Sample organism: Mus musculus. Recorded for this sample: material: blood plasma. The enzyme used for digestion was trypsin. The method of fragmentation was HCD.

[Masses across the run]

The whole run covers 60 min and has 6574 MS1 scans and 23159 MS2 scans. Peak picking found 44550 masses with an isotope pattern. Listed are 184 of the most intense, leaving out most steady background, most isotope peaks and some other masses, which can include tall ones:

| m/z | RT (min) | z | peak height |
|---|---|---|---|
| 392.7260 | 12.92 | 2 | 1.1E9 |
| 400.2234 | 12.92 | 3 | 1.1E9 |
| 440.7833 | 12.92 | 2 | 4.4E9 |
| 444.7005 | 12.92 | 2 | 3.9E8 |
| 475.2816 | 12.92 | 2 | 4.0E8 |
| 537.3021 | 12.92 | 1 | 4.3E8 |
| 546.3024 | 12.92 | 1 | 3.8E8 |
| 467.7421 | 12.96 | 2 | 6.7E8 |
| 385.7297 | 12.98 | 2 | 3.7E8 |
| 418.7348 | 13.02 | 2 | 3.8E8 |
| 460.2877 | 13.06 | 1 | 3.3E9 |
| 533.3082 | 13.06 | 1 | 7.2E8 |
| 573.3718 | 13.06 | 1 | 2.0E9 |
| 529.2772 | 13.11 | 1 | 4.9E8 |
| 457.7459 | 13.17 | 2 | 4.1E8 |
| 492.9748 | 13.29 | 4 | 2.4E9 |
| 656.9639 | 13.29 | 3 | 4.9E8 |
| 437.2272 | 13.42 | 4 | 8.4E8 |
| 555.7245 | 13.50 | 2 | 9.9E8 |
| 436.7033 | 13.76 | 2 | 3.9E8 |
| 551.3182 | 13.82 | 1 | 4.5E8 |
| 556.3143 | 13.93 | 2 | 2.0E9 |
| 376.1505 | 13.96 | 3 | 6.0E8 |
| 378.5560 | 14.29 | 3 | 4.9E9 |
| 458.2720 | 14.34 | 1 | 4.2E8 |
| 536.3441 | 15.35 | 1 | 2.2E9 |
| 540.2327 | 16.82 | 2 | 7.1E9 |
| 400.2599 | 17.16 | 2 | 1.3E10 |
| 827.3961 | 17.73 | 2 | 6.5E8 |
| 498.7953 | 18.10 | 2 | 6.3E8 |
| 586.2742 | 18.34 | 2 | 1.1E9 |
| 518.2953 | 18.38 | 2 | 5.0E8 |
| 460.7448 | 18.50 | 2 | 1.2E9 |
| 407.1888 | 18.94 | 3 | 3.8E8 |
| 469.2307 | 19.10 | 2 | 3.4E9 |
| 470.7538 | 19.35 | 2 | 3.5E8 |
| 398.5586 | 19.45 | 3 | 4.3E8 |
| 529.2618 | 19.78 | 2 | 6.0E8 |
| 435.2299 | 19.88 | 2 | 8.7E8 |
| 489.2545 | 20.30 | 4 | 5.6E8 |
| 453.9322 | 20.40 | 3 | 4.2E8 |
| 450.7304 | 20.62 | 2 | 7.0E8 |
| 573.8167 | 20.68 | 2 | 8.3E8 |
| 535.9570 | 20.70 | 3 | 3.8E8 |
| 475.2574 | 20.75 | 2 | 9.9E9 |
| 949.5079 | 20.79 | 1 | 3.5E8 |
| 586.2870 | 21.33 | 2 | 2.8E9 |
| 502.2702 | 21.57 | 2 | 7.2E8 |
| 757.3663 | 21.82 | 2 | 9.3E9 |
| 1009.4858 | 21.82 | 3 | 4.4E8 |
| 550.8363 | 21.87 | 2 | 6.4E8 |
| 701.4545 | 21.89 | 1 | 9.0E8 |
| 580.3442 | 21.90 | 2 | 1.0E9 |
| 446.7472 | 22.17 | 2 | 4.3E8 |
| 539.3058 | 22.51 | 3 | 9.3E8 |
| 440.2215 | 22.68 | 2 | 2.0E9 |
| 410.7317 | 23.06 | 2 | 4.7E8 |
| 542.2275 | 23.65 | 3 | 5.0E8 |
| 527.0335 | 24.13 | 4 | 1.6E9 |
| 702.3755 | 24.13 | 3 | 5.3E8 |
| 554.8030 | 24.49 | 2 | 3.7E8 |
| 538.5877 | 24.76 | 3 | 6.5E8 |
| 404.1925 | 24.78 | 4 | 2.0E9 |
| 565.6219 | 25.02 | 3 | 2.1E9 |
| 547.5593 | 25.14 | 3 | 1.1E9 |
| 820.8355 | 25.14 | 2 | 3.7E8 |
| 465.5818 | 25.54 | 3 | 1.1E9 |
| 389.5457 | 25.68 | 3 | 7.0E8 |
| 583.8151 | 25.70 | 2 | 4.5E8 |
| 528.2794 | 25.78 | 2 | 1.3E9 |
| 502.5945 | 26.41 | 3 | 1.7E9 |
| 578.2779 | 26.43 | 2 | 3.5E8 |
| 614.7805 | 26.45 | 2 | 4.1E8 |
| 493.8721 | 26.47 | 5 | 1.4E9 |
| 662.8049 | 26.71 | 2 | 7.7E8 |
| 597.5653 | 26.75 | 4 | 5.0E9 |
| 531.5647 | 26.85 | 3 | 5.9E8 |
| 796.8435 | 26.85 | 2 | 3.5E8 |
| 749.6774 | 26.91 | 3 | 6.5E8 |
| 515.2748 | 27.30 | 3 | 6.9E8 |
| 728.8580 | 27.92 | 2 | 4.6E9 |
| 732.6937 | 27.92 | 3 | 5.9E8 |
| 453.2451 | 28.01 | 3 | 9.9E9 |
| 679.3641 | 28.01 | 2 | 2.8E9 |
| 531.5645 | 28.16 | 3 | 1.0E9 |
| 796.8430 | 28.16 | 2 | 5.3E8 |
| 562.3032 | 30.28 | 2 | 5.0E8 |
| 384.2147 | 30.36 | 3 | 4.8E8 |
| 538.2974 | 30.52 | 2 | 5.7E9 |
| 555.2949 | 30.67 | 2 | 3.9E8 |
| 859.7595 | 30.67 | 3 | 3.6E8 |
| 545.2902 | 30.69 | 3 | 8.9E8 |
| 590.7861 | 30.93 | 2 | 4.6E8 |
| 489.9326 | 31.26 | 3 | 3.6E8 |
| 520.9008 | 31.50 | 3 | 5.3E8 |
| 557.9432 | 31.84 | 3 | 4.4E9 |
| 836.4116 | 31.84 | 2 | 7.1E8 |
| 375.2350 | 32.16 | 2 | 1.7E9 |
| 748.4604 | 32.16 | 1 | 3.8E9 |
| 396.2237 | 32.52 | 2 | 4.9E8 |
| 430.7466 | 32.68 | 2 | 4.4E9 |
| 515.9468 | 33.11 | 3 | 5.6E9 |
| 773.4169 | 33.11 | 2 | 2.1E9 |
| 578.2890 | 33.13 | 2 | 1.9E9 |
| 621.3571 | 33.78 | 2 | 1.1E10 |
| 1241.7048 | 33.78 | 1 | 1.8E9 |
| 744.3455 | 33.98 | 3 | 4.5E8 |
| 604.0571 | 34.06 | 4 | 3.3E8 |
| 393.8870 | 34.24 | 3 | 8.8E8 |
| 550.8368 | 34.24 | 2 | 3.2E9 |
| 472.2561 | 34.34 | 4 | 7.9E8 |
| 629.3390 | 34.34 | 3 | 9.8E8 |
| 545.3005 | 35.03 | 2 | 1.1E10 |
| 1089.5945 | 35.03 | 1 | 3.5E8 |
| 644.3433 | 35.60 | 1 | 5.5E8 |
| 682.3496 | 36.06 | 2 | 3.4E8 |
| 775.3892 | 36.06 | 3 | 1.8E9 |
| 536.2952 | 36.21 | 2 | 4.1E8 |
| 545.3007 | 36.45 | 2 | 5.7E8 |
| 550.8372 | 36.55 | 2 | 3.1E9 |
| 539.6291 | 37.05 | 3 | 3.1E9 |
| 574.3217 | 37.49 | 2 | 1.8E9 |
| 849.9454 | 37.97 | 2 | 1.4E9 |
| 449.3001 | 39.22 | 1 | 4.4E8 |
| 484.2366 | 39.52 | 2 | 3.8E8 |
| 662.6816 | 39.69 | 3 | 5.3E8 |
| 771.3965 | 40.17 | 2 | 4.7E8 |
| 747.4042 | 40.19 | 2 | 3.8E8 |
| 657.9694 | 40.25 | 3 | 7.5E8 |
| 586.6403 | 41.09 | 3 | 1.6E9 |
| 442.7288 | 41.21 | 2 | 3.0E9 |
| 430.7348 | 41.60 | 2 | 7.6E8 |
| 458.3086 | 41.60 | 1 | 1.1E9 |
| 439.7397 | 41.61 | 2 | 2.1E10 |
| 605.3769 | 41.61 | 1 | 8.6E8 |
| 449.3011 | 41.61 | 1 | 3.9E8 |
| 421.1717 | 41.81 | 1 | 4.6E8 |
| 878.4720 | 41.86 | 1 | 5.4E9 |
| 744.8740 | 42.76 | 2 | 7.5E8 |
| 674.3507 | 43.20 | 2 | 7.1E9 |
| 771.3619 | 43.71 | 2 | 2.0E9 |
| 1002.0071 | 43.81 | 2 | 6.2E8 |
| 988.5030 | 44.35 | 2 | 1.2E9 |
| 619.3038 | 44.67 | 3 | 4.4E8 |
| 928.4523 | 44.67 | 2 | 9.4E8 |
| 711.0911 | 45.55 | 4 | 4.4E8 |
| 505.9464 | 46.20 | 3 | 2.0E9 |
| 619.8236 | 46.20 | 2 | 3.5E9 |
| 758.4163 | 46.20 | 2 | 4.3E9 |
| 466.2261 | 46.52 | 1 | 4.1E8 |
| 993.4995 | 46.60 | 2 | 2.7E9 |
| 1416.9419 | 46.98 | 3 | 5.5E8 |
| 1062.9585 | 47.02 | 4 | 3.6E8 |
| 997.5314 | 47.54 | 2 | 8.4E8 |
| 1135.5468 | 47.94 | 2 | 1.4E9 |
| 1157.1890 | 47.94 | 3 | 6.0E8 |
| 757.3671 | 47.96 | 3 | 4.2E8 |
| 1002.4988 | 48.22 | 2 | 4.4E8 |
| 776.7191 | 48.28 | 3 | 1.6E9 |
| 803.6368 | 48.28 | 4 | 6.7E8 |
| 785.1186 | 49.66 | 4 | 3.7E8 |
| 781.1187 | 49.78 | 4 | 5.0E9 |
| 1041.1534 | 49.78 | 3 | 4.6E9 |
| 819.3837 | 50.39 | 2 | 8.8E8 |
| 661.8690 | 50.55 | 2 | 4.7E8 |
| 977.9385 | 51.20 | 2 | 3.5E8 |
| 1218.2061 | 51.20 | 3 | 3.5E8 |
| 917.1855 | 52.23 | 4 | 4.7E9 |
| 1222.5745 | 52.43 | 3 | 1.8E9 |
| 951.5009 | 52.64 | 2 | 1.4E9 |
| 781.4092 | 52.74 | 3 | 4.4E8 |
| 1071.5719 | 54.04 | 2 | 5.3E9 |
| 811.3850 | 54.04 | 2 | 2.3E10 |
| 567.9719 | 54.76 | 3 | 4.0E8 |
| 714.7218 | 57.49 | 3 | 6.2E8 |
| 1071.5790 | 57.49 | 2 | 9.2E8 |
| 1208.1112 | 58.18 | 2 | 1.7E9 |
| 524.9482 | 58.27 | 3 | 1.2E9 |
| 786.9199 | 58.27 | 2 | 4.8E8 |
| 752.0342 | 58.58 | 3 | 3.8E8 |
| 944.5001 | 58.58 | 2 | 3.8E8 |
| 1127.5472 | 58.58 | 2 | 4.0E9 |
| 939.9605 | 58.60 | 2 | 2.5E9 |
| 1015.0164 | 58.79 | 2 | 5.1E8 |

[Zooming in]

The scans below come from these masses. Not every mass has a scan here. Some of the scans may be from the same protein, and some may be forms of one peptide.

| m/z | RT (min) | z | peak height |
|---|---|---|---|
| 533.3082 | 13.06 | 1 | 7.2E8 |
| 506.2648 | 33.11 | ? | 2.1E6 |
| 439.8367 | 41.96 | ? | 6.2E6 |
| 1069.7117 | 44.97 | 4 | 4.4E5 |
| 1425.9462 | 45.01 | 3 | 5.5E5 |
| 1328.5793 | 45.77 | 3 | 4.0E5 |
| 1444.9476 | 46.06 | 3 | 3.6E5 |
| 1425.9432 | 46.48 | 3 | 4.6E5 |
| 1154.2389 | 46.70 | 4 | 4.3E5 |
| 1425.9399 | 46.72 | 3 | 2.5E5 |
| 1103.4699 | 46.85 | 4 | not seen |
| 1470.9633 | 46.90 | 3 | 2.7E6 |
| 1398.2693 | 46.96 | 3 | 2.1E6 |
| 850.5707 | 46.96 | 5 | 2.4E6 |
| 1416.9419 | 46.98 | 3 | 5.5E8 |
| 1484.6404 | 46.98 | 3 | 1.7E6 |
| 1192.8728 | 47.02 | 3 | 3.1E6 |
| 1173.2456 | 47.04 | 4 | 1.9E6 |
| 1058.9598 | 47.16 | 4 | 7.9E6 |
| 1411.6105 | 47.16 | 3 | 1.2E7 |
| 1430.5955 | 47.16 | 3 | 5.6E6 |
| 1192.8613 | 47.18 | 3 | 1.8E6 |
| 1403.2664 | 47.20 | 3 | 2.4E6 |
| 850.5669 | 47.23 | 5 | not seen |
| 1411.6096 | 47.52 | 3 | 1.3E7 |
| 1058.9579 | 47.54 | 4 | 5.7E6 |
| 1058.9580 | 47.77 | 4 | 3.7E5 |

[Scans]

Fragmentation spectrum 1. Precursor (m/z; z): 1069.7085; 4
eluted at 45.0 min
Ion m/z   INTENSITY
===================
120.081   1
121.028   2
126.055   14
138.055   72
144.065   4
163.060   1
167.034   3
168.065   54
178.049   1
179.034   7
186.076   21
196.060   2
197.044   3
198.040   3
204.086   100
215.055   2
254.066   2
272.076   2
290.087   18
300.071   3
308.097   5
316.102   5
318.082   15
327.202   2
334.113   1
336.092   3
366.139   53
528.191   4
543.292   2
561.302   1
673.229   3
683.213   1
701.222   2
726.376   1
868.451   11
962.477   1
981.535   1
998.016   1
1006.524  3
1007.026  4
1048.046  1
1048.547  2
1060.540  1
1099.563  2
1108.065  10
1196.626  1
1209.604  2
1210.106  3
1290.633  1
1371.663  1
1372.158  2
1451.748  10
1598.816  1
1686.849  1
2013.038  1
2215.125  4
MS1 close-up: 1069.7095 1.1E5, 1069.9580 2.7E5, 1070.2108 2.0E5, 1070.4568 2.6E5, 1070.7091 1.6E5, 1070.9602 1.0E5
Best hit: VNLSFPSAQSLPASDTHLK carrying about 2262 Da of N-glycan of unsettled composition, taking the precursor as the M+2 isotope peak
Probability correct: 90%
From: Pregnancy zone protein (Pzp, Q61838)
Ions assigned: 120.081 is imm F, 138.055 is HexNAc fragment, 144.065 is HexNAc fragment, 168.065 is HexNAc-2H2O, 186.076 is HexNAc-H2O, 204.086 is HexNAc, 290.087 is NeuGc-H2O, 308.097 is NeuGc, 327.202 is b3, 366.139 is HexHexNAc, 528.191 is Hex2HexNAc, 543.292 is b5-H2O, 561.302 is b5, 726.376 is y14++, 868.451 is y8, 981.535 is y9, 1006.524 is Y0++, 1007.026 is Y0++ iso1, 1108.065 is Y1++, 1196.626 is y11, 1209.604 is Y2++, 1210.106 is Y2++ iso1, 1290.633 is Y3++, 1371.663 is Y4++, 1372.158 is Y4++ iso1, 1451.748 is y14, 1598.816 is y15, 2215.125 is Y1

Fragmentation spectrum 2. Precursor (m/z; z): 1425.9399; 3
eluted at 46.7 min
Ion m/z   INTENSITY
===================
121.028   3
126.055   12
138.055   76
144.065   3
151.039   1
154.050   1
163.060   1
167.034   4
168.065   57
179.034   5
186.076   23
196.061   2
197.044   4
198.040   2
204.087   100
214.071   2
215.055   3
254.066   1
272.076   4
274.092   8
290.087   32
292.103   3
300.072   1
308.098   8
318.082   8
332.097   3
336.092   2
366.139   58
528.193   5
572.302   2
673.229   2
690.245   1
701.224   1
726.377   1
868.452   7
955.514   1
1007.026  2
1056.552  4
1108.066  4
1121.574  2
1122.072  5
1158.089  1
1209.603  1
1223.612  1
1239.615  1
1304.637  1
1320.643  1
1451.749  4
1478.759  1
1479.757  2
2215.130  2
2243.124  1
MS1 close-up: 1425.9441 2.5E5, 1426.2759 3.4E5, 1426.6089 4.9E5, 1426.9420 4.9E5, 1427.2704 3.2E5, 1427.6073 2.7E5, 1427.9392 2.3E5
Best hit: no reliable match

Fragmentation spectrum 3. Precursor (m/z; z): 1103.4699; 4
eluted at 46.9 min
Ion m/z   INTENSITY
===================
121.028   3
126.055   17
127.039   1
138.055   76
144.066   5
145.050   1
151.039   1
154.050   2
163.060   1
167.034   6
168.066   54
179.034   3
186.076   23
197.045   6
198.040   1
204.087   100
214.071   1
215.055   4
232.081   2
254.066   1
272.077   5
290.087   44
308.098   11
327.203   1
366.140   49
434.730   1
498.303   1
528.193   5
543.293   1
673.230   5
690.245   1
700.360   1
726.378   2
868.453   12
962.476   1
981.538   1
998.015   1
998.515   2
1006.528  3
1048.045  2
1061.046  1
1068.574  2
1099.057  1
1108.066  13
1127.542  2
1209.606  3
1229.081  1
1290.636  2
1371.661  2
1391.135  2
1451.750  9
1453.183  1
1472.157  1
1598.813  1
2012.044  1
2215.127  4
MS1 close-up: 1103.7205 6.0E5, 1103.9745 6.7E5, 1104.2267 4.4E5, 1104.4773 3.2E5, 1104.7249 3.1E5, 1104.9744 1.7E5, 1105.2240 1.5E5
Best hit: VN[Glycan:HexNAc4Hex6NeuGc2]LSFPSAQSLPASDTHLK
Probability correct: 90%
From: Pregnancy zone protein (Pzp, Q61838)
Ions assigned: 138.055 is HexNAc fragment, 144.066 is HexNAc fragment, 168.066 is HexNAc-2H2O, 186.076 is HexNAc-H2O, 204.087 is HexNAc, 290.087 is NeuGc-H2O, 308.098 is NeuGc, 327.203 is b3, 366.140 is HexHexNAc, 434.730 is y8++, 498.303 is y4, 528.193 is Hex2HexNAc, 543.293 is b5-H2O, 700.360 is y6, 726.378 is y14++, 868.453 is y8, 981.538 is y9, 1006.528 is Y0++, 1068.574 is y10, 1108.066 is Y1++, 1209.606 is Y2++, 1290.636 is Y3++, 1371.661 is Y4++, 1451.750 is y14, 1598.813 is y15, 2012.044 is Y0, 2215.127 is Y1

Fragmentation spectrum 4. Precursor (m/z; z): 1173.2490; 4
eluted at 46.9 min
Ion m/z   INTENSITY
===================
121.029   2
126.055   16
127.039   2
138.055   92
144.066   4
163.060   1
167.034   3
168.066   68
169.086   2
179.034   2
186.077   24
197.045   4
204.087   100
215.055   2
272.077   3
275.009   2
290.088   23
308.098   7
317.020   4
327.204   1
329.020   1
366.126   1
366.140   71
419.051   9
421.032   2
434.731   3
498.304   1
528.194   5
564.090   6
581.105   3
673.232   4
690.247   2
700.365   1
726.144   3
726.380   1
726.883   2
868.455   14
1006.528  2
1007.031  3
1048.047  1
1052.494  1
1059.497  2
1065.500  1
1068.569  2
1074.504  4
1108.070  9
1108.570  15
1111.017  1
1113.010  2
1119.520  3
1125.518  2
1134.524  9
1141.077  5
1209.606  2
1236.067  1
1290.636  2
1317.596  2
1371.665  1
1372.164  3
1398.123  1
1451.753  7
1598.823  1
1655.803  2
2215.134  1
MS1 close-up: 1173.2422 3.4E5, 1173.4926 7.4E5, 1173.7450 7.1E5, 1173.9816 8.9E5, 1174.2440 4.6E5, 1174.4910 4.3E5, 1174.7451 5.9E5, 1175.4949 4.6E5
Best hit: VNLSFPSAQSLPASDTHLK carrying about 2677 Da of N-glycan of unsettled composition, taking the precursor as the M+1 isotope peak
Probability correct: 90%
From: Pregnancy zone protein (Pzp, Q61838)
Ions assigned: 138.055 is HexNAc fragment, 144.066 is HexNAc fragment, 168.066 is HexNAc-2H2O, 186.077 is HexNAc-H2O, 204.087 is HexNAc, 327.204 is b3, 366.140 is HexHexNAc, 434.731 is y8++, 498.304 is y4, 528.194 is Hex2HexNAc, 700.365 is y6, 726.380 is y14++, 726.883 is y14++ iso1, 868.455 is y8, 1006.528 is Y0++, 1007.031 is Y0++ iso1, 1068.569 is y10, 1108.070 is Y1++, 1108.570 is Y1++ iso1, 1209.606 is Y2++, 1290.636 is Y3++, 1371.665 is Y4++, 1372.164 is Y4++ iso1, 1451.753 is y14, 1598.823 is y15, 2215.134 is Y1

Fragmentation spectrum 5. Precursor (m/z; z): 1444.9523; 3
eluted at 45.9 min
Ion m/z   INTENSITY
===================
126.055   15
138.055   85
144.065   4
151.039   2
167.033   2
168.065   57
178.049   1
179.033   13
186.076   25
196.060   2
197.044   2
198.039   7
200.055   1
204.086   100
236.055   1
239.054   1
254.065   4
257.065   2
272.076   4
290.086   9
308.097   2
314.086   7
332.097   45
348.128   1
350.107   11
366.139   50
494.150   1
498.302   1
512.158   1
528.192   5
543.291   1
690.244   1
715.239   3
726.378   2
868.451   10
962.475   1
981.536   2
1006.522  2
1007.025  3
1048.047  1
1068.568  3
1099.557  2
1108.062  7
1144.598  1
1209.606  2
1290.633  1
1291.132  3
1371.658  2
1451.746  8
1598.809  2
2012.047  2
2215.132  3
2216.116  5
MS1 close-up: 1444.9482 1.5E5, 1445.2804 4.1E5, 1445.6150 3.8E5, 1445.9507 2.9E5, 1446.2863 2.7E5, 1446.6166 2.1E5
Best hit: VNLSFPSAQSLPASDTHLK, glycosylated (about 2320 Da of glycan, composition uncertain), taking the precursor as the M+1 isotope peak
Probability correct: 90%
From: Pregnancy zone protein (Pzp, Q61838)
Ions assigned: 138.055 is HexNAc fragment, 144.065 is HexNAc fragment, 168.065 is HexNAc-2H2O, 186.076 is HexNAc-H2O, 204.086 is HexNAc, 366.139 is HexHexNAc, 498.302 is y4, 528.192 is Hex2HexNAc, 543.291 is b5-H2O, 726.378 is y14++, 868.451 is y8, 981.536 is y9, 1006.522 is Y0++, 1007.025 is Y0++ iso1, 1068.568 is y10, 1108.062 is Y1++, 1144.598 is b11, 1209.606 is Y2++, 1290.633 is Y3++, 1291.132 is Y3++ iso1, 1371.658 is Y4++, 1451.746 is y14, 1598.809 is y15, 2012.047 is Y0, 2215.132 is Y1

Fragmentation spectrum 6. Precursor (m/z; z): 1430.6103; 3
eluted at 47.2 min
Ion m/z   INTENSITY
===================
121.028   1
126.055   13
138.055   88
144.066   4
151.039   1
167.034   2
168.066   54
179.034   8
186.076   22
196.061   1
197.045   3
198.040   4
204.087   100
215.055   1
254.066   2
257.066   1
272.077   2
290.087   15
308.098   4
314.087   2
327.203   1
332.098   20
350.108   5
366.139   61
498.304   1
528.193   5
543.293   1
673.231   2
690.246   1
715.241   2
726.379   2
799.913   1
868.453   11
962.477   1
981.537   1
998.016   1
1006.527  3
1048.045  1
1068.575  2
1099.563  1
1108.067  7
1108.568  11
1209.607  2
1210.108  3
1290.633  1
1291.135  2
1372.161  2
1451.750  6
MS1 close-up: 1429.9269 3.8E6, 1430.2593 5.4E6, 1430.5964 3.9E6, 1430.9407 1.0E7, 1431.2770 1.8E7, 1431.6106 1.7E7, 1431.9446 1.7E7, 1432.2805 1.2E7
Best hit: VN[Glycan:HexNAc5Hex4NeuGc2]LSFPSAQSLPASDTHLK
Probability correct: 90%
From: Pregnancy zone protein (Pzp, Q61838)
Ions assigned: 138.055 is HexNAc fragment, 144.066 is HexNAc fragment, 168.066 is HexNAc-2H2O, 186.076 is HexNAc-H2O, 204.087 is HexNAc, 290.087 is NeuGc-H2O, 308.098 is NeuGc, 327.203 is b3, 366.139 is HexHexNAc, 498.304 is y4, 528.193 is Hex2HexNAc, 543.293 is b5-H2O, 726.379 is y14++, 799.913 is y15++, 868.453 is y8, 981.537 is y9, 1006.527 is Y0++, 1068.575 is y10, 1108.067 is Y1++, 1108.568 is Y1++ iso1, 1209.607 is Y2++, 1210.108 is Y2++ iso1, 1290.633 is Y3++, 1291.135 is Y3++ iso1, 1451.750 is y14

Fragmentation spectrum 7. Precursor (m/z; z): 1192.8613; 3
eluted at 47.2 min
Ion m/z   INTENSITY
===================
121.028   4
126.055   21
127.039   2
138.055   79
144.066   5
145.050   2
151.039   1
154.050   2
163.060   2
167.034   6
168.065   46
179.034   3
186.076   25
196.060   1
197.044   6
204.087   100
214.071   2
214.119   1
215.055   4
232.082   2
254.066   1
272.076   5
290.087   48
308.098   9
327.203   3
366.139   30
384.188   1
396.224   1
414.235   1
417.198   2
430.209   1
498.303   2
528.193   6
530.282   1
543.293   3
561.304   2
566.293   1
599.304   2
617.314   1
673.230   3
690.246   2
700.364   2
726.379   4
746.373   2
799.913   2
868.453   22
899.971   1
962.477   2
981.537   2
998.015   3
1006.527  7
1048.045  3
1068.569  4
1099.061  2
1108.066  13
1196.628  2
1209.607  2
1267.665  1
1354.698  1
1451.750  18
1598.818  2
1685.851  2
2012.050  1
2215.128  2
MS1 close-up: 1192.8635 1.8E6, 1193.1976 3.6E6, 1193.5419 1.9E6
Best hit: VN[Glycan:HexNAc3Hex4NeuGc1]LSFPSAQSLPASDTHLK
Probability correct: 90%
From: Pregnancy zone protein (Pzp, Q61838)
Ions assigned: 138.055 is HexNAc fragment, 144.066 is HexNAc fragment, 168.065 is HexNAc-2H2O, 186.076 is HexNAc-H2O, 204.087 is HexNAc, 214.119 is b2, 290.087 is NeuGc-H2O, 308.098 is NeuGc, 327.203 is b3, 366.139 is HexHexNAc, 384.188 is internal-PSAQ, 396.224 is b4-H2O, 414.235 is b4, 498.303 is y4, 528.193 is Hex2HexNAc, 543.293 is b5-H2O, 561.304 is b5, 700.364 is y6, 726.379 is y14++, 799.913 is y15++, 868.453 is y8, 899.971 is y17++, 981.537 is y9, 1006.527 is Y0++, 1068.569 is y10, 1108.066 is Y1++, 1196.628 is y11, 1209.607 is Y2++, 1267.665 is y12, 1354.698 is y13, 1451.750 is y14, 1598.818 is y15, 1685.851 is y16, 2012.050 is Y0, 2215.128 is Y1

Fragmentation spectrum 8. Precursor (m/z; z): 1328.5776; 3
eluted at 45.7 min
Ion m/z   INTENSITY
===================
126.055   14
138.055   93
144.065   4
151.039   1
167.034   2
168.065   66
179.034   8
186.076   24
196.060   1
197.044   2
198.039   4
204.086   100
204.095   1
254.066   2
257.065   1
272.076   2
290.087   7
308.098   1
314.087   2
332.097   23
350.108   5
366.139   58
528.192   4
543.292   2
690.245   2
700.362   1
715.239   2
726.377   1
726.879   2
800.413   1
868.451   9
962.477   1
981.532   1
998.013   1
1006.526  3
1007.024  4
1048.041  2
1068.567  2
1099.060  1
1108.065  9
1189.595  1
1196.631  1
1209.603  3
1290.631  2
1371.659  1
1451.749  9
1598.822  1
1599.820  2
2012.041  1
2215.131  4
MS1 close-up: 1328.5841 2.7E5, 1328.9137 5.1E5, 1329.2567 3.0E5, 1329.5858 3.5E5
Best hit: VNLSFPSAQSLPASDTHLK with an N-glycan of about 1971 Da, composition not settled, taking the precursor as the M+1 isotope peak
Probability correct: 90%
From: Pregnancy zone protein (Pzp, Q61838)
Ions assigned: 138.055 is HexNAc fragment, 144.065 is HexNAc fragment, 168.065 is HexNAc-2H2O, 186.076 is HexNAc-H2O, 204.086 is HexNAc, 290.087 is NeuGc-H2O, 308.098 is NeuGc, 366.139 is HexHexNAc, 528.192 is Hex2HexNAc, 543.292 is b5-H2O, 700.362 is y6, 726.377 is y14++, 726.879 is y14++ iso1, 868.451 is y8, 981.532 is y9, 1006.526 is Y0++, 1007.024 is Y0++ iso1, 1068.567 is y10, 1108.065 is Y1++, 1196.631 is y11, 1209.603 is Y2++, 1290.631 is Y3++, 1371.659 is Y4++, 1451.749 is y14, 1598.822 is y15, 1599.820 is y15 iso1, 2012.041 is Y0, 2215.131 is Y1

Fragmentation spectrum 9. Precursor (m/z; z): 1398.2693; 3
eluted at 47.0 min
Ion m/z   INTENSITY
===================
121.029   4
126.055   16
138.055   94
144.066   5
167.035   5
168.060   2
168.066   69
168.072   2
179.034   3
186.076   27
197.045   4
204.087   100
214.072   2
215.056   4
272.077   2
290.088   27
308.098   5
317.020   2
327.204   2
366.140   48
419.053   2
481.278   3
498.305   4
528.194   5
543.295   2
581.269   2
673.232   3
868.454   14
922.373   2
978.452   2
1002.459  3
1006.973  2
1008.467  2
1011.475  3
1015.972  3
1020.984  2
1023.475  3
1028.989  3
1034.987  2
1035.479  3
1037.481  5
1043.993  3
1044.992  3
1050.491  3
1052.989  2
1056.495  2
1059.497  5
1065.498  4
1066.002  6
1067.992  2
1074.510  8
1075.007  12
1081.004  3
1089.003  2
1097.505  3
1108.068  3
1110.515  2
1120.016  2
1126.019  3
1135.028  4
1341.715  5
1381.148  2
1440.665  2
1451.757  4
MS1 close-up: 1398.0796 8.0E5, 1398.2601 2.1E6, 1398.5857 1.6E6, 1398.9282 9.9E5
Best hit: unidentified

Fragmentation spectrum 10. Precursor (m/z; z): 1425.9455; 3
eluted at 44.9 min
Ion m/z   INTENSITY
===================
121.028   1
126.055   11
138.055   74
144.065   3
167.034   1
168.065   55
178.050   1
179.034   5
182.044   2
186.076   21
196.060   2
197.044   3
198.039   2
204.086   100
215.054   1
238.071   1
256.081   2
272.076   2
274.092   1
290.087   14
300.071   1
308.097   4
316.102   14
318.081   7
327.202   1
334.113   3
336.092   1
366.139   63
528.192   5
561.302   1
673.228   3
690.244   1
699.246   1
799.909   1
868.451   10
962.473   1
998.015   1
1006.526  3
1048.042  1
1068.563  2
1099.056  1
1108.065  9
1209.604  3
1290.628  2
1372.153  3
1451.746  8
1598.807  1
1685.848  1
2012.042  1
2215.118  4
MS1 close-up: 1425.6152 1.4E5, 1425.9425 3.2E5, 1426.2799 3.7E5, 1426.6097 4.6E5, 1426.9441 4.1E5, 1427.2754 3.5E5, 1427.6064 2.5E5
Best hit: VNLSFPSAQSLPASDTHLK with an N-glycan of about 2263 Da, composition not settled, taking the precursor as the M+1 isotope peak
Probability correct: 90%
From: Pregnancy zone protein (Pzp, Q61838)
Ions assigned: 138.055 is HexNAc fragment, 144.065 is HexNAc fragment, 168.065 is HexNAc-2H2O, 186.076 is HexNAc-H2O, 204.086 is HexNAc, 274.092 is NeuAc-H2O, 327.202 is b3, 366.139 is HexHexNAc, 528.192 is Hex2HexNAc, 561.302 is b5, 799.909 is y15++, 868.451 is y8, 1006.526 is Y0++, 1068.563 is y10, 1108.065 is Y1++, 1209.604 is Y2++, 1290.628 is Y3++, 1451.746 is y14, 1598.807 is y15, 1685.848 is y16, 2012.042 is Y0, 2215.118 is Y1

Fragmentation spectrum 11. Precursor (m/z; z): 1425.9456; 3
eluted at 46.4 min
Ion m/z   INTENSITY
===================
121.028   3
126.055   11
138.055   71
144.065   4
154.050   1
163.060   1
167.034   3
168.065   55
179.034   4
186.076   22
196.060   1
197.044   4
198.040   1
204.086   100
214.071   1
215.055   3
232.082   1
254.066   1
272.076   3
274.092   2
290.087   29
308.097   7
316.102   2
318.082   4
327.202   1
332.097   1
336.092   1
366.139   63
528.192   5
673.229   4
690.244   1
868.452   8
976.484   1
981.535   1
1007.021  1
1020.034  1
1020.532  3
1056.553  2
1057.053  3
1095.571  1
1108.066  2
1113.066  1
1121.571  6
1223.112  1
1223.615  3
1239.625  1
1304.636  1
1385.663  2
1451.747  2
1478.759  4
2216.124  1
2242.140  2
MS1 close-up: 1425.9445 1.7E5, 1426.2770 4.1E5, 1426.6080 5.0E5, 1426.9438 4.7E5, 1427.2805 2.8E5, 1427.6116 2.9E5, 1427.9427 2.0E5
Best hit: no peptide assigned

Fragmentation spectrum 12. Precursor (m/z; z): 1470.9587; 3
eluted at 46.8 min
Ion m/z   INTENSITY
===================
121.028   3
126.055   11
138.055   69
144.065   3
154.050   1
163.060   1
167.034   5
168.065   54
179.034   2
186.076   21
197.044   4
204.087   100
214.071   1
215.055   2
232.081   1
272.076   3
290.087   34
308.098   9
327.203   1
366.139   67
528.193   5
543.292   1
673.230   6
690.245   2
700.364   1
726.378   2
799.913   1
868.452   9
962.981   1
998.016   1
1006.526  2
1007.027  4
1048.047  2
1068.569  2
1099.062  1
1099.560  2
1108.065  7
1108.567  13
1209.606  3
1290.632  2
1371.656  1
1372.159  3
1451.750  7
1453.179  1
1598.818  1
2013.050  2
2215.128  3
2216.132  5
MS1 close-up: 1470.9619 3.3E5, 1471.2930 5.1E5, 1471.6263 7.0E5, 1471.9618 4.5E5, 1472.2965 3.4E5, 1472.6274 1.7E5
Best hit: VN[Glycan:HexNAc4Hex6NeuGc2]LSFPSAQSLPASDTHLK
Probability correct: 90%
From: Pregnancy zone protein (Pzp, Q61838)
Ions assigned: 138.055 is HexNAc fragment, 144.065 is HexNAc fragment, 168.065 is HexNAc-2H2O, 186.076 is HexNAc-H2O, 204.087 is HexNAc, 290.087 is NeuGc-H2O, 308.098 is NeuGc, 327.203 is b3, 366.139 is HexHexNAc, 528.193 is Hex2HexNAc, 543.292 is b5-H2O, 700.364 is y6, 726.378 is y14++, 799.913 is y15++, 868.452 is y8, 1006.526 is Y0++, 1007.027 is Y0++ iso1, 1068.569 is y10, 1108.065 is Y1++, 1108.567 is Y1++ iso1, 1209.606 is Y2++, 1290.632 is Y3++, 1371.656 is Y4++, 1372.159 is Y4++ iso1, 1451.750 is y14, 1598.818 is y15, 2215.128 is Y1, 2216.132 is Y1 iso1

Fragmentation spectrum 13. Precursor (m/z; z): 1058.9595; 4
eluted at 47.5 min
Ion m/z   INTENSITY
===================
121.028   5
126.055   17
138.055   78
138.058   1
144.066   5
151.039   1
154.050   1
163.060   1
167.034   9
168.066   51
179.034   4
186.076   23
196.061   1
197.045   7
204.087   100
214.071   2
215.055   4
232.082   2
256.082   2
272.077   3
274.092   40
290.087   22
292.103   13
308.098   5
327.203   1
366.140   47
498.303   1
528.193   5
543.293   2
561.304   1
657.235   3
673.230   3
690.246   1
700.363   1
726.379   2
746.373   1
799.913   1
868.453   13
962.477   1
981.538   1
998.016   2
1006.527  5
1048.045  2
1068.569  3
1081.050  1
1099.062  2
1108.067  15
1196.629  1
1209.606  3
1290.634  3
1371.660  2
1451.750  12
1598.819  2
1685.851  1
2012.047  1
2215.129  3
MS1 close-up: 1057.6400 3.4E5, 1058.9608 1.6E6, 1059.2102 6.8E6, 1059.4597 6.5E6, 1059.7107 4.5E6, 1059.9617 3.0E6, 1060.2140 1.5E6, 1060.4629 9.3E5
Best hit: VN[Glycan:HexNAc4Hex5NeuAc1NeuGc1]LSFPSAQSLPASDTHLK
Probability correct: 90%
From: Pregnancy zone protein (Pzp, Q61838)
Ions assigned: 138.055 is HexNAc fragment, 144.066 is HexNAc fragment, 168.066 is HexNAc-2H2O, 186.076 is HexNAc-H2O, 204.087 is HexNAc, 274.092 is NeuAc-H2O, 290.087 is NeuGc-H2O, 292.103 is NeuAc, 308.098 is NeuGc, 327.203 is b3, 366.140 is HexHexNAc, 498.303 is y4, 528.193 is Hex2HexNAc, 543.293 is b5-H2O, 561.304 is b5, 657.235 is HexHexNAcNeuAc, 700.363 is y6, 726.379 is y14++, 799.913 is y15++, 868.453 is y8, 981.538 is y9, 1006.527 is Y0++, 1068.569 is y10, 1108.067 is Y1++, 1196.629 is y11, 1209.606 is Y2++, 1290.634 is Y3++, 1371.660 is Y4++, 1451.750 is y14, 1598.819 is y15, 1685.851 is y16, 2012.047 is Y0, 2215.129 is Y1

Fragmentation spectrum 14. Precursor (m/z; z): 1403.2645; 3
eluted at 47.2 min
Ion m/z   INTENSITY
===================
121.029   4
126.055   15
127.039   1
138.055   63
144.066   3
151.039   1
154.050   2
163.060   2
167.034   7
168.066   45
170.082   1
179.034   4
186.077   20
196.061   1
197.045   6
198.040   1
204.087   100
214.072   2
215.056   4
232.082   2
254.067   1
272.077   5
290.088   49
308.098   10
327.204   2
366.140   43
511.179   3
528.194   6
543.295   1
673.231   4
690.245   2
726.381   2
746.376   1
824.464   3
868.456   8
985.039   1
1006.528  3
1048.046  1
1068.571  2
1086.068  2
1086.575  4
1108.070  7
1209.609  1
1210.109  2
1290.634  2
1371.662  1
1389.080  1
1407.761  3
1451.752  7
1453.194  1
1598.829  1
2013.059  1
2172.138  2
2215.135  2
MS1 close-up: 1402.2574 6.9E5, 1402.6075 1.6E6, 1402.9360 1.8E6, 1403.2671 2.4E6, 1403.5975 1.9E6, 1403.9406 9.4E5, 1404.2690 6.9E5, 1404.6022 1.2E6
Best hit: VN[Glycan:HexNAc3Hex6NeuGc2]LSFPSAQSLPASDTHLK
Probability correct: 90%
From: Pregnancy zone protein (Pzp, Q61838)
Ions assigned: 138.055 is HexNAc fragment, 144.066 is HexNAc fragment, 168.066 is HexNAc-2H2O, 186.077 is HexNAc-H2O, 204.087 is HexNAc, 290.088 is NeuGc-H2O, 308.098 is NeuGc, 327.204 is b3, 366.140 is HexHexNAc, 528.194 is Hex2HexNAc, 543.295 is b5-H2O, 726.381 is y14++, 868.456 is y8, 1006.528 is Y0++, 1068.571 is y10, 1108.070 is Y1++, 1209.609 is Y2++, 1210.109 is Y2++ iso1, 1290.634 is Y3++, 1371.662 is Y4++, 1451.752 is y14, 1598.829 is y15, 2215.135 is Y1

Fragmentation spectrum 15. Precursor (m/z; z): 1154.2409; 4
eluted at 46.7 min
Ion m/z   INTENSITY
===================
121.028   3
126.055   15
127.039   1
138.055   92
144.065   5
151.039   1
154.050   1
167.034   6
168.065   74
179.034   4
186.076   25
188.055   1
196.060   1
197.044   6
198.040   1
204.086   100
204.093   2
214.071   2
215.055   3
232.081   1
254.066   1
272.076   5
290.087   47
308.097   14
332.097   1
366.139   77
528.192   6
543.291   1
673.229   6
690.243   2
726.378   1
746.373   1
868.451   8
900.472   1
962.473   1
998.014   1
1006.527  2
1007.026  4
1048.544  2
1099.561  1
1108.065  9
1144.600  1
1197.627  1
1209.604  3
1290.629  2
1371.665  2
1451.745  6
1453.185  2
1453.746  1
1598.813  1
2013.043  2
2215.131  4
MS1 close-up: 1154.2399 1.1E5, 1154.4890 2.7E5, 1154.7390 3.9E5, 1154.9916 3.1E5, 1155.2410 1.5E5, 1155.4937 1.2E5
Best hit: not identified

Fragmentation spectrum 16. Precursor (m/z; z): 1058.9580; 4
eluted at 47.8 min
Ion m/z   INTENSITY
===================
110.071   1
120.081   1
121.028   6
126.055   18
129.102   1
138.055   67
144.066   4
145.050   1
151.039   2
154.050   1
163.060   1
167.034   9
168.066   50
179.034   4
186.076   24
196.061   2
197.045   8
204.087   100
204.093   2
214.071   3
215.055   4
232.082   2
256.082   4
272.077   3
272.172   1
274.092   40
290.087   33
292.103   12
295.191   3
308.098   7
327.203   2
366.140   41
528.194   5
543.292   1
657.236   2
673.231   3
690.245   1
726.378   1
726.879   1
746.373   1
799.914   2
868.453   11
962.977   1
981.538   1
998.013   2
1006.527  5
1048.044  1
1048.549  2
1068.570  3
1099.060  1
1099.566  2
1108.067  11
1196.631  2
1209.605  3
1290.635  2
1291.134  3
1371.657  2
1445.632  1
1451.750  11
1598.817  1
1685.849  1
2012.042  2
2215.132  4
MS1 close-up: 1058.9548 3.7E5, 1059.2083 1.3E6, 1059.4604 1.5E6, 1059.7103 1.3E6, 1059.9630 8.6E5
Best hit: VN[Glycan:HexNAc4Hex5NeuAc1NeuGc1]LSFPSAQSLPASDTHLK
Probability correct: 90%
From: Pregnancy zone protein (Pzp, Q61838)
Ions assigned: 110.071 is imm H, 120.081 is imm F, 129.102 is y1-H2O, 138.055 is HexNAc fragment, 144.066 is HexNAc fragment, 168.066 is HexNAc-2H2O, 186.076 is HexNAc-H2O, 204.087 is HexNAc, 274.092 is NeuAc-H2O, 290.087 is NeuGc-H2O, 292.103 is NeuAc, 308.098 is NeuGc, 327.203 is b3, 366.140 is HexHexNAc, 528.194 is Hex2HexNAc, 543.292 is b5-H2O, 657.236 is HexHexNAcNeuAc, 726.378 is y14++, 726.879 is y14++ iso1, 799.914 is y15++, 868.453 is y8, 981.538 is y9, 1006.527 is Y0++, 1068.570 is y10, 1108.067 is Y1++, 1196.631 is y11, 1209.605 is Y2++, 1290.635 is Y3++, 1291.134 is Y3++ iso1, 1371.657 is Y4++, 1451.750 is y14, 1598.817 is y15, 1685.849 is y16, 2012.042 is Y0, 2215.132 is Y1

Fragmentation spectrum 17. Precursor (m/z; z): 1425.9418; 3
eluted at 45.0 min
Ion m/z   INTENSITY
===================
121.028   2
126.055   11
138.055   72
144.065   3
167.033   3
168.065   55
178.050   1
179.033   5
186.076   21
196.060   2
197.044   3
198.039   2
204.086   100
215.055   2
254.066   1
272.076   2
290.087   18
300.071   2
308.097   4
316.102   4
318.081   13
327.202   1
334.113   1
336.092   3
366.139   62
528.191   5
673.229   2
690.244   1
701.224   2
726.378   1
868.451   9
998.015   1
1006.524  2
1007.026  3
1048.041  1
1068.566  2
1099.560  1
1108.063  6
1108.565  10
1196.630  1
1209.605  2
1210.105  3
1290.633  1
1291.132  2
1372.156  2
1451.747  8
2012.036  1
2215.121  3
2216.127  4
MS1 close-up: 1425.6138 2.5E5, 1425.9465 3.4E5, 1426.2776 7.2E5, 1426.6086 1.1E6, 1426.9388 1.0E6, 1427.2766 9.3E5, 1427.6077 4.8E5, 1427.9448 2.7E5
Best hit: VNLSFPSAQSLPASDTHLK, glycosylated (about 2262 Da of glycan, composition uncertain), taking the precursor as the M+2 isotope peak
Probability correct: 90%
From: Pregnancy zone protein (Pzp, Q61838)
Ions assigned: 138.055 is HexNAc fragment, 144.065 is HexNAc fragment, 168.065 is HexNAc-2H2O, 186.076 is HexNAc-H2O, 204.086 is HexNAc, 290.087 is NeuGc-H2O, 308.097 is NeuGc, 327.202 is b3, 366.139 is HexHexNAc, 528.191 is Hex2HexNAc, 726.378 is y14++, 868.451 is y8, 1006.524 is Y0++, 1007.026 is Y0++ iso1, 1068.566 is y10, 1108.063 is Y1++, 1108.565 is Y1++ iso1, 1196.630 is y11, 1209.605 is Y2++, 1210.105 is Y2++ iso1, 1290.633 is Y3++, 1291.132 is Y3++ iso1, 1451.747 is y14, 2012.036 is Y0, 2215.121 is Y1, 2216.127 is Y1 iso1

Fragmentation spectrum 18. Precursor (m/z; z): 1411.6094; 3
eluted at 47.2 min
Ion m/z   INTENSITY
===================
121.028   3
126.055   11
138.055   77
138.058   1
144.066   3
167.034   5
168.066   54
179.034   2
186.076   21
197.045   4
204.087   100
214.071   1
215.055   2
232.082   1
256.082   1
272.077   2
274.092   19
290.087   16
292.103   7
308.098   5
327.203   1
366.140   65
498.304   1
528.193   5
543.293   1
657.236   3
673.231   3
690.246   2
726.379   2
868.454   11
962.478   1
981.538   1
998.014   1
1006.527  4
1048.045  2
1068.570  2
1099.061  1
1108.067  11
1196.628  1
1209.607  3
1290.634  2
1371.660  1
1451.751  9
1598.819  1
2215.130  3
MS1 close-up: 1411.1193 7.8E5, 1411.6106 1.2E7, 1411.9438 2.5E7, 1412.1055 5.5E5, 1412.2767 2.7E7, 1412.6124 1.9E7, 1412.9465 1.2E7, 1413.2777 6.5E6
Best hit: VN[Glycan:HexNAc4Hex5NeuAc1NeuGc1]LSFPSAQSLPASDTHLK
Probability correct: 90%
From: Pregnancy zone protein (Pzp, Q61838)
Ions assigned: 138.055 is HexNAc fragment, 144.066 is HexNAc fragment, 168.066 is HexNAc-2H2O, 186.076 is HexNAc-H2O, 204.087 is HexNAc, 274.092 is NeuAc-H2O, 290.087 is NeuGc-H2O, 292.103 is NeuAc, 308.098 is NeuGc, 327.203 is b3, 366.140 is HexHexNAc, 498.304 is y4, 528.193 is Hex2HexNAc, 543.293 is b5-H2O, 657.236 is HexHexNAcNeuAc, 726.379 is y14++, 868.454 is y8, 981.538 is y9, 1006.527 is Y0++, 1068.570 is y10, 1108.067 is Y1++, 1196.628 is y11, 1209.607 is Y2++, 1290.634 is Y3++, 1371.660 is Y4++, 1451.751 is y14, 1598.819 is y15, 2215.130 is Y1

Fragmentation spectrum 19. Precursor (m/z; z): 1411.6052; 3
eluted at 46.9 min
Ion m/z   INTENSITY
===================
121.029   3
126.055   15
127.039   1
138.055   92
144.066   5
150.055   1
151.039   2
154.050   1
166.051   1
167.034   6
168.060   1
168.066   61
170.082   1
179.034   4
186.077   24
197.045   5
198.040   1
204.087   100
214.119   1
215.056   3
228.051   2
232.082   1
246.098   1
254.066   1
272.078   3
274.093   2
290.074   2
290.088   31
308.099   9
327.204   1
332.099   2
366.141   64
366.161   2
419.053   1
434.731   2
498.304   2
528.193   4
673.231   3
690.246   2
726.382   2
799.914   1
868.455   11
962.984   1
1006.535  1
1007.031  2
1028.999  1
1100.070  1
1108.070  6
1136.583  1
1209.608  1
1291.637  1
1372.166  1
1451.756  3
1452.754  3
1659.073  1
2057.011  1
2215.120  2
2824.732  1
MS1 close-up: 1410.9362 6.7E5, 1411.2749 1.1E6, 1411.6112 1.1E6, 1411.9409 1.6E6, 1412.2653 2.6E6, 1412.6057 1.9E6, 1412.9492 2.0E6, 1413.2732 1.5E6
Best hit: VNLSFPSAQSLPASDTHLK plus an N-glycan near 2221 Da; its composition is open
Probability correct: 90%
From: Pregnancy zone protein (Pzp, Q61838)
Ions assigned: 138.055 is HexNAc fragment, 144.066 is HexNAc fragment, 168.066 is HexNAc-2H2O, 186.077 is HexNAc-H2O, 204.087 is HexNAc, 214.119 is b2, 290.088 is NeuGc-H2O, 308.099 is NeuGc, 327.204 is b3, 366.141 is HexHexNAc, 434.731 is y8++, 498.304 is y4, 528.193 is Hex2HexNAc, 726.382 is y14++, 799.914 is y15++, 868.455 is y8, 1006.535 is Y0++, 1007.031 is Y0++ iso1, 1108.070 is Y1++, 1209.608 is Y2++, 1451.756 is y14, 1452.754 is y14 iso1, 2215.120 is Y1

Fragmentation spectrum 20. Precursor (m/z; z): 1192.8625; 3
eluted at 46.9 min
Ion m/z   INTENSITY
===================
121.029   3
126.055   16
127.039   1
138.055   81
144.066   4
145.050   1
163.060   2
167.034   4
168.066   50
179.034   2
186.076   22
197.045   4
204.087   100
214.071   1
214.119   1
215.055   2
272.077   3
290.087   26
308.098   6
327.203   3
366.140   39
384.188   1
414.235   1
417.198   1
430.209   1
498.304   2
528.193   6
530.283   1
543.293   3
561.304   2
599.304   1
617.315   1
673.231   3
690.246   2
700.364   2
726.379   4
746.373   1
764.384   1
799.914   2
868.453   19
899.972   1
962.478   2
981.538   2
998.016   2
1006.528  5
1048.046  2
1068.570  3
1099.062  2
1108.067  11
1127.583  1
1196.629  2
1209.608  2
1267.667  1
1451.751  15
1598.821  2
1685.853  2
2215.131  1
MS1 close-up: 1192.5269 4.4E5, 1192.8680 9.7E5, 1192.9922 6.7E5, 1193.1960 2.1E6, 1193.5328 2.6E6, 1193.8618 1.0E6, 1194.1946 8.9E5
Best hit: VN[Glycan:HexNAc3Hex4NeuGc1]LSFPSAQSLPASDTHLK
Probability correct: 90%
From: Pregnancy zone protein (Pzp, Q61838)
Ions assigned: 138.055 is HexNAc fragment, 144.066 is HexNAc fragment, 168.066 is HexNAc-2H2O, 186.076 is HexNAc-H2O, 204.087 is HexNAc, 214.119 is b2, 290.087 is NeuGc-H2O, 308.098 is NeuGc, 327.203 is b3, 366.140 is HexHexNAc, 384.188 is internal-PSAQ, 414.235 is b4, 498.304 is y4, 528.193 is Hex2HexNAc, 543.293 is b5-H2O, 561.304 is b5, 700.364 is y6, 726.379 is y14++, 799.914 is y15++, 868.453 is y8, 899.972 is y17++, 981.538 is y9, 1006.528 is Y0++, 1068.570 is y10, 1108.067 is Y1++, 1127.583 is b11-NH3, 1196.629 is y11, 1209.608 is Y2++, 1267.667 is y12, 1451.751 is y14, 1598.821 is y15, 1685.853 is y16, 2215.131 is Y1

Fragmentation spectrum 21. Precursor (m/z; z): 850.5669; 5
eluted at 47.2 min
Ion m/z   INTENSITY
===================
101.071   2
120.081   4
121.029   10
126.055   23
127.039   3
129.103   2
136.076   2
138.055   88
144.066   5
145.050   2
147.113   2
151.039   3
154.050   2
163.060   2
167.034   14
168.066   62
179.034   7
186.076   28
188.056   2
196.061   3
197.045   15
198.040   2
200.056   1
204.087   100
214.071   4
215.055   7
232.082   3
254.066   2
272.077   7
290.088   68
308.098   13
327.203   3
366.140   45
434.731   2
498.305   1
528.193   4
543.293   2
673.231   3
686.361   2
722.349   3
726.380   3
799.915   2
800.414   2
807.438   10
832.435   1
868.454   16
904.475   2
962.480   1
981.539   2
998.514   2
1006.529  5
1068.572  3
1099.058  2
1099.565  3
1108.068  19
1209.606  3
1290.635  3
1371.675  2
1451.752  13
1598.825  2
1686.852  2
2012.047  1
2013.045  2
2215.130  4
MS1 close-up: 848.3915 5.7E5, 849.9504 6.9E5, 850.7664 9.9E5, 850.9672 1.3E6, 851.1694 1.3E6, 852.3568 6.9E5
Best hit: VN[Glycan:HexNAc4Hex5NeuGc2]LSFPSAQSLPASDTHLK
Probability correct: 90%
From: Pregnancy zone protein (Pzp, Q61838)
Ions assigned: 101.071 is imm Q, 120.081 is imm F, 129.103 is y1-H2O, 138.055 is HexNAc fragment, 144.066 is HexNAc fragment, 147.113 is y1, 168.066 is HexNAc-2H2O, 186.076 is HexNAc-H2O, 204.087 is HexNAc, 290.088 is NeuGc-H2O, 308.098 is NeuGc, 327.203 is b3, 366.140 is HexHexNAc, 434.731 is y8++, 498.305 is y4, 528.193 is Hex2HexNAc, 543.293 is b5-H2O, 726.380 is y14++, 799.915 is y15++, 800.414 is y15++ iso1, 868.454 is y8, 981.539 is y9, 1006.529 is Y0++, 1068.572 is y10, 1108.068 is Y1++, 1209.606 is Y2++, 1290.635 is Y3++, 1451.752 is y14, 1598.825 is y15, 2012.047 is Y0, 2013.045 is Y0 iso1, 2215.130 is Y1

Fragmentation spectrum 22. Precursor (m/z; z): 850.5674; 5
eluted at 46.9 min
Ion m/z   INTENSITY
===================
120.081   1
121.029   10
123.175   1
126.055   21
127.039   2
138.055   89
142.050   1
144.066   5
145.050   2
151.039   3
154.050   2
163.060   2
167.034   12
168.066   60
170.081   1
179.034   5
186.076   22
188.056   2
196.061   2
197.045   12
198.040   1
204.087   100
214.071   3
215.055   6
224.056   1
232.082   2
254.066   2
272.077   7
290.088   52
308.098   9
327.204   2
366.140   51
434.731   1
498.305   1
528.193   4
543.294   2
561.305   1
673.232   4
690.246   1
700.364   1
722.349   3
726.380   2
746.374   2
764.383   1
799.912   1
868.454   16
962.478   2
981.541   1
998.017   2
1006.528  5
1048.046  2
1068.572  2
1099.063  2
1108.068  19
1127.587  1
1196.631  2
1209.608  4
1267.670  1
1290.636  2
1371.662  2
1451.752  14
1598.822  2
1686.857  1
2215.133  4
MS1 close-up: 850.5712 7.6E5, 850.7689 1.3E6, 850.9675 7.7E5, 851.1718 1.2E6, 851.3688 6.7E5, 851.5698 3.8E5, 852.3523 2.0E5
Best hit: VN[Glycan:HexNAc4Hex5NeuGc2]LSFPSAQSLPASDTHLK
Probability correct: 90%
From: Pregnancy zone protein (Pzp, Q61838)
Ions assigned: 120.081 is imm F, 138.055 is HexNAc fragment, 144.066 is HexNAc fragment, 168.066 is HexNAc-2H2O, 186.076 is HexNAc-H2O, 204.087 is HexNAc, 290.088 is NeuGc-H2O, 308.098 is NeuGc, 327.204 is b3, 366.140 is HexHexNAc, 434.731 is y8++, 498.305 is y4, 528.193 is Hex2HexNAc, 543.294 is b5-H2O, 561.305 is b5, 700.364 is y6, 726.380 is y14++, 799.912 is y15++, 868.454 is y8, 981.541 is y9, 1006.528 is Y0++, 1068.572 is y10, 1108.068 is Y1++, 1196.631 is y11, 1209.608 is Y2++, 1267.670 is y12, 1290.636 is Y3++, 1371.662 is Y4++, 1451.752 is y14, 1598.822 is y15, 2215.133 is Y1

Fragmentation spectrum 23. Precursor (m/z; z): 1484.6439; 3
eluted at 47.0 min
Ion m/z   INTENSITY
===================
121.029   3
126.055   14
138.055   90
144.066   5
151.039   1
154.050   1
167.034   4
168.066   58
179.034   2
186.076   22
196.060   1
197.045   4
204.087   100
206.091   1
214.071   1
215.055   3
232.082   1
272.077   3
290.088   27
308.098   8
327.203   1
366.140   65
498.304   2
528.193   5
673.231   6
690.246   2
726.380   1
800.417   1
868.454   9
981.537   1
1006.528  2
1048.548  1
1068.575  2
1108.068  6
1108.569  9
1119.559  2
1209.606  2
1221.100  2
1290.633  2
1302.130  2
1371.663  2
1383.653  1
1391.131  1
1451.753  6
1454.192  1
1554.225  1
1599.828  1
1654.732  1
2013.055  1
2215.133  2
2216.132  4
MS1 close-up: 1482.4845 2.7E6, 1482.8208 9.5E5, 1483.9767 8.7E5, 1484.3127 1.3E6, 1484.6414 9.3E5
Best hit: VN[Glycan:HexNAc5Hex5NeuGc2]LSFPSAQSLPASDTHLK
Probability correct: 90%
From: Pregnancy zone protein (Pzp, Q61838)
Ions assigned: 138.055 is HexNAc fragment, 144.066 is HexNAc fragment, 168.066 is HexNAc-2H2O, 186.076 is HexNAc-H2O, 204.087 is HexNAc, 290.088 is NeuGc-H2O, 308.098 is NeuGc, 327.203 is b3, 366.140 is HexHexNAc, 498.304 is y4, 528.193 is Hex2HexNAc, 726.380 is y14++, 868.454 is y8, 981.537 is y9, 1006.528 is Y0++, 1068.575 is y10, 1108.068 is Y1++, 1108.569 is Y1++ iso1, 1209.606 is Y2++, 1290.633 is Y3++, 1371.663 is Y4++, 1451.753 is y14, 2215.133 is Y1, 2216.132 is Y1 iso1

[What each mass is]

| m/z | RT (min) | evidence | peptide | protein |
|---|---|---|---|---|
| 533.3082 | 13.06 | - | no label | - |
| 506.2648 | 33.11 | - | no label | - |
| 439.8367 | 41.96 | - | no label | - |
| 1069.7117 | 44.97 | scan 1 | VNLSFPSAQSLPASDTHLK carrying about 2262 Da of N-glycan of unsettled composition, taking the precursor as the M+2 isotope peak | Pzp |
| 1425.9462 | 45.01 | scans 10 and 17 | VNLSFPSAQSLPASDTHLK carrying about 2263 Da of N-glycan of unsettled composition, taking the precursor as the M+1 isotope peak | Pzp |
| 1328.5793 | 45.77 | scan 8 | VNLSFPSAQSLPASDTHLK carrying about 1971 Da of N-glycan of unsettled composition, taking the precursor as the M+1 isotope peak | Pzp |
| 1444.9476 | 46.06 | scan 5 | VNLSFPSAQSLPASDTHLK, glycosylated (about 2320 Da of glycan, composition uncertain), taking the precursor as the M+1 isotope peak | Pzp |
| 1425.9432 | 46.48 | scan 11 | no label | - |
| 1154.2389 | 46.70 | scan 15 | no label | - |
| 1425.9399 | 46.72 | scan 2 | no label | - |
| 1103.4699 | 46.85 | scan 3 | VN[Glycan:HexNAc4Hex6NeuGc2]LSFPSAQSLPASDTHLK | Pzp |
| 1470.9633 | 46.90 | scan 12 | VN[Glycan:HexNAc4Hex6NeuGc2]LSFPSAQSLPASDTHLK | Pzp |
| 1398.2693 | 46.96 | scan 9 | no label | - |
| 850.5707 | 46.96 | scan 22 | VN[Glycan:HexNAc4Hex5NeuGc2]LSFPSAQSLPASDTHLK | Pzp |
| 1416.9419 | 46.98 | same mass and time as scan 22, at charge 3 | VN[Glycan:HexNAc4Hex5NeuGc2]LSFPSAQSLPASDTHLK | Pzp |
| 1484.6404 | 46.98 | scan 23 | VN[Glycan:HexNAc5Hex5NeuGc2]LSFPSAQSLPASDTHLK | Pzp |
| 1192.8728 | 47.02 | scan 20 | VN[Glycan:HexNAc3Hex4NeuGc1]LSFPSAQSLPASDTHLK | Pzp |
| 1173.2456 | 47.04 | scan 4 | VNLSFPSAQSLPASDTHLK carrying about 2677 Da of N-glycan of unsettled composition, taking the precursor as the M+1 isotope peak | Pzp |
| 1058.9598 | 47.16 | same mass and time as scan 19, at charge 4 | VNLSFPSAQSLPASDTHLK plus an N-glycan near 2221 Da; its composition is open | Pzp |
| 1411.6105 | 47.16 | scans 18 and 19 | VN[Glycan:HexNAc4Hex5NeuAc1NeuGc1]LSFPSAQSLPASDTHLK | Pzp |
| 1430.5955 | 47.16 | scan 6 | VN[Glycan:HexNAc5Hex4NeuGc2]LSFPSAQSLPASDTHLK | Pzp |
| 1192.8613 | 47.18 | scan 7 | VN[Glycan:HexNAc3Hex4NeuGc1]LSFPSAQSLPASDTHLK | Pzp |
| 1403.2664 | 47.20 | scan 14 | VN[Glycan:HexNAc3Hex6NeuGc2]LSFPSAQSLPASDTHLK | Pzp |
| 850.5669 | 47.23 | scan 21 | VN[Glycan:HexNAc4Hex5NeuGc2]LSFPSAQSLPASDTHLK | Pzp |
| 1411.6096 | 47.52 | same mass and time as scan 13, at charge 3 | VN[Glycan:HexNAc4Hex5NeuAc1NeuGc1]LSFPSAQSLPASDTHLK | Pzp |
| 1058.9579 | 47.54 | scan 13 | VN[Glycan:HexNAc4Hex5NeuAc1NeuGc1]LSFPSAQSLPASDTHLK | Pzp |
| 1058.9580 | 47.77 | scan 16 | VN[Glycan:HexNAc4Hex5NeuAc1NeuGc1]LSFPSAQSLPASDTHLK | Pzp |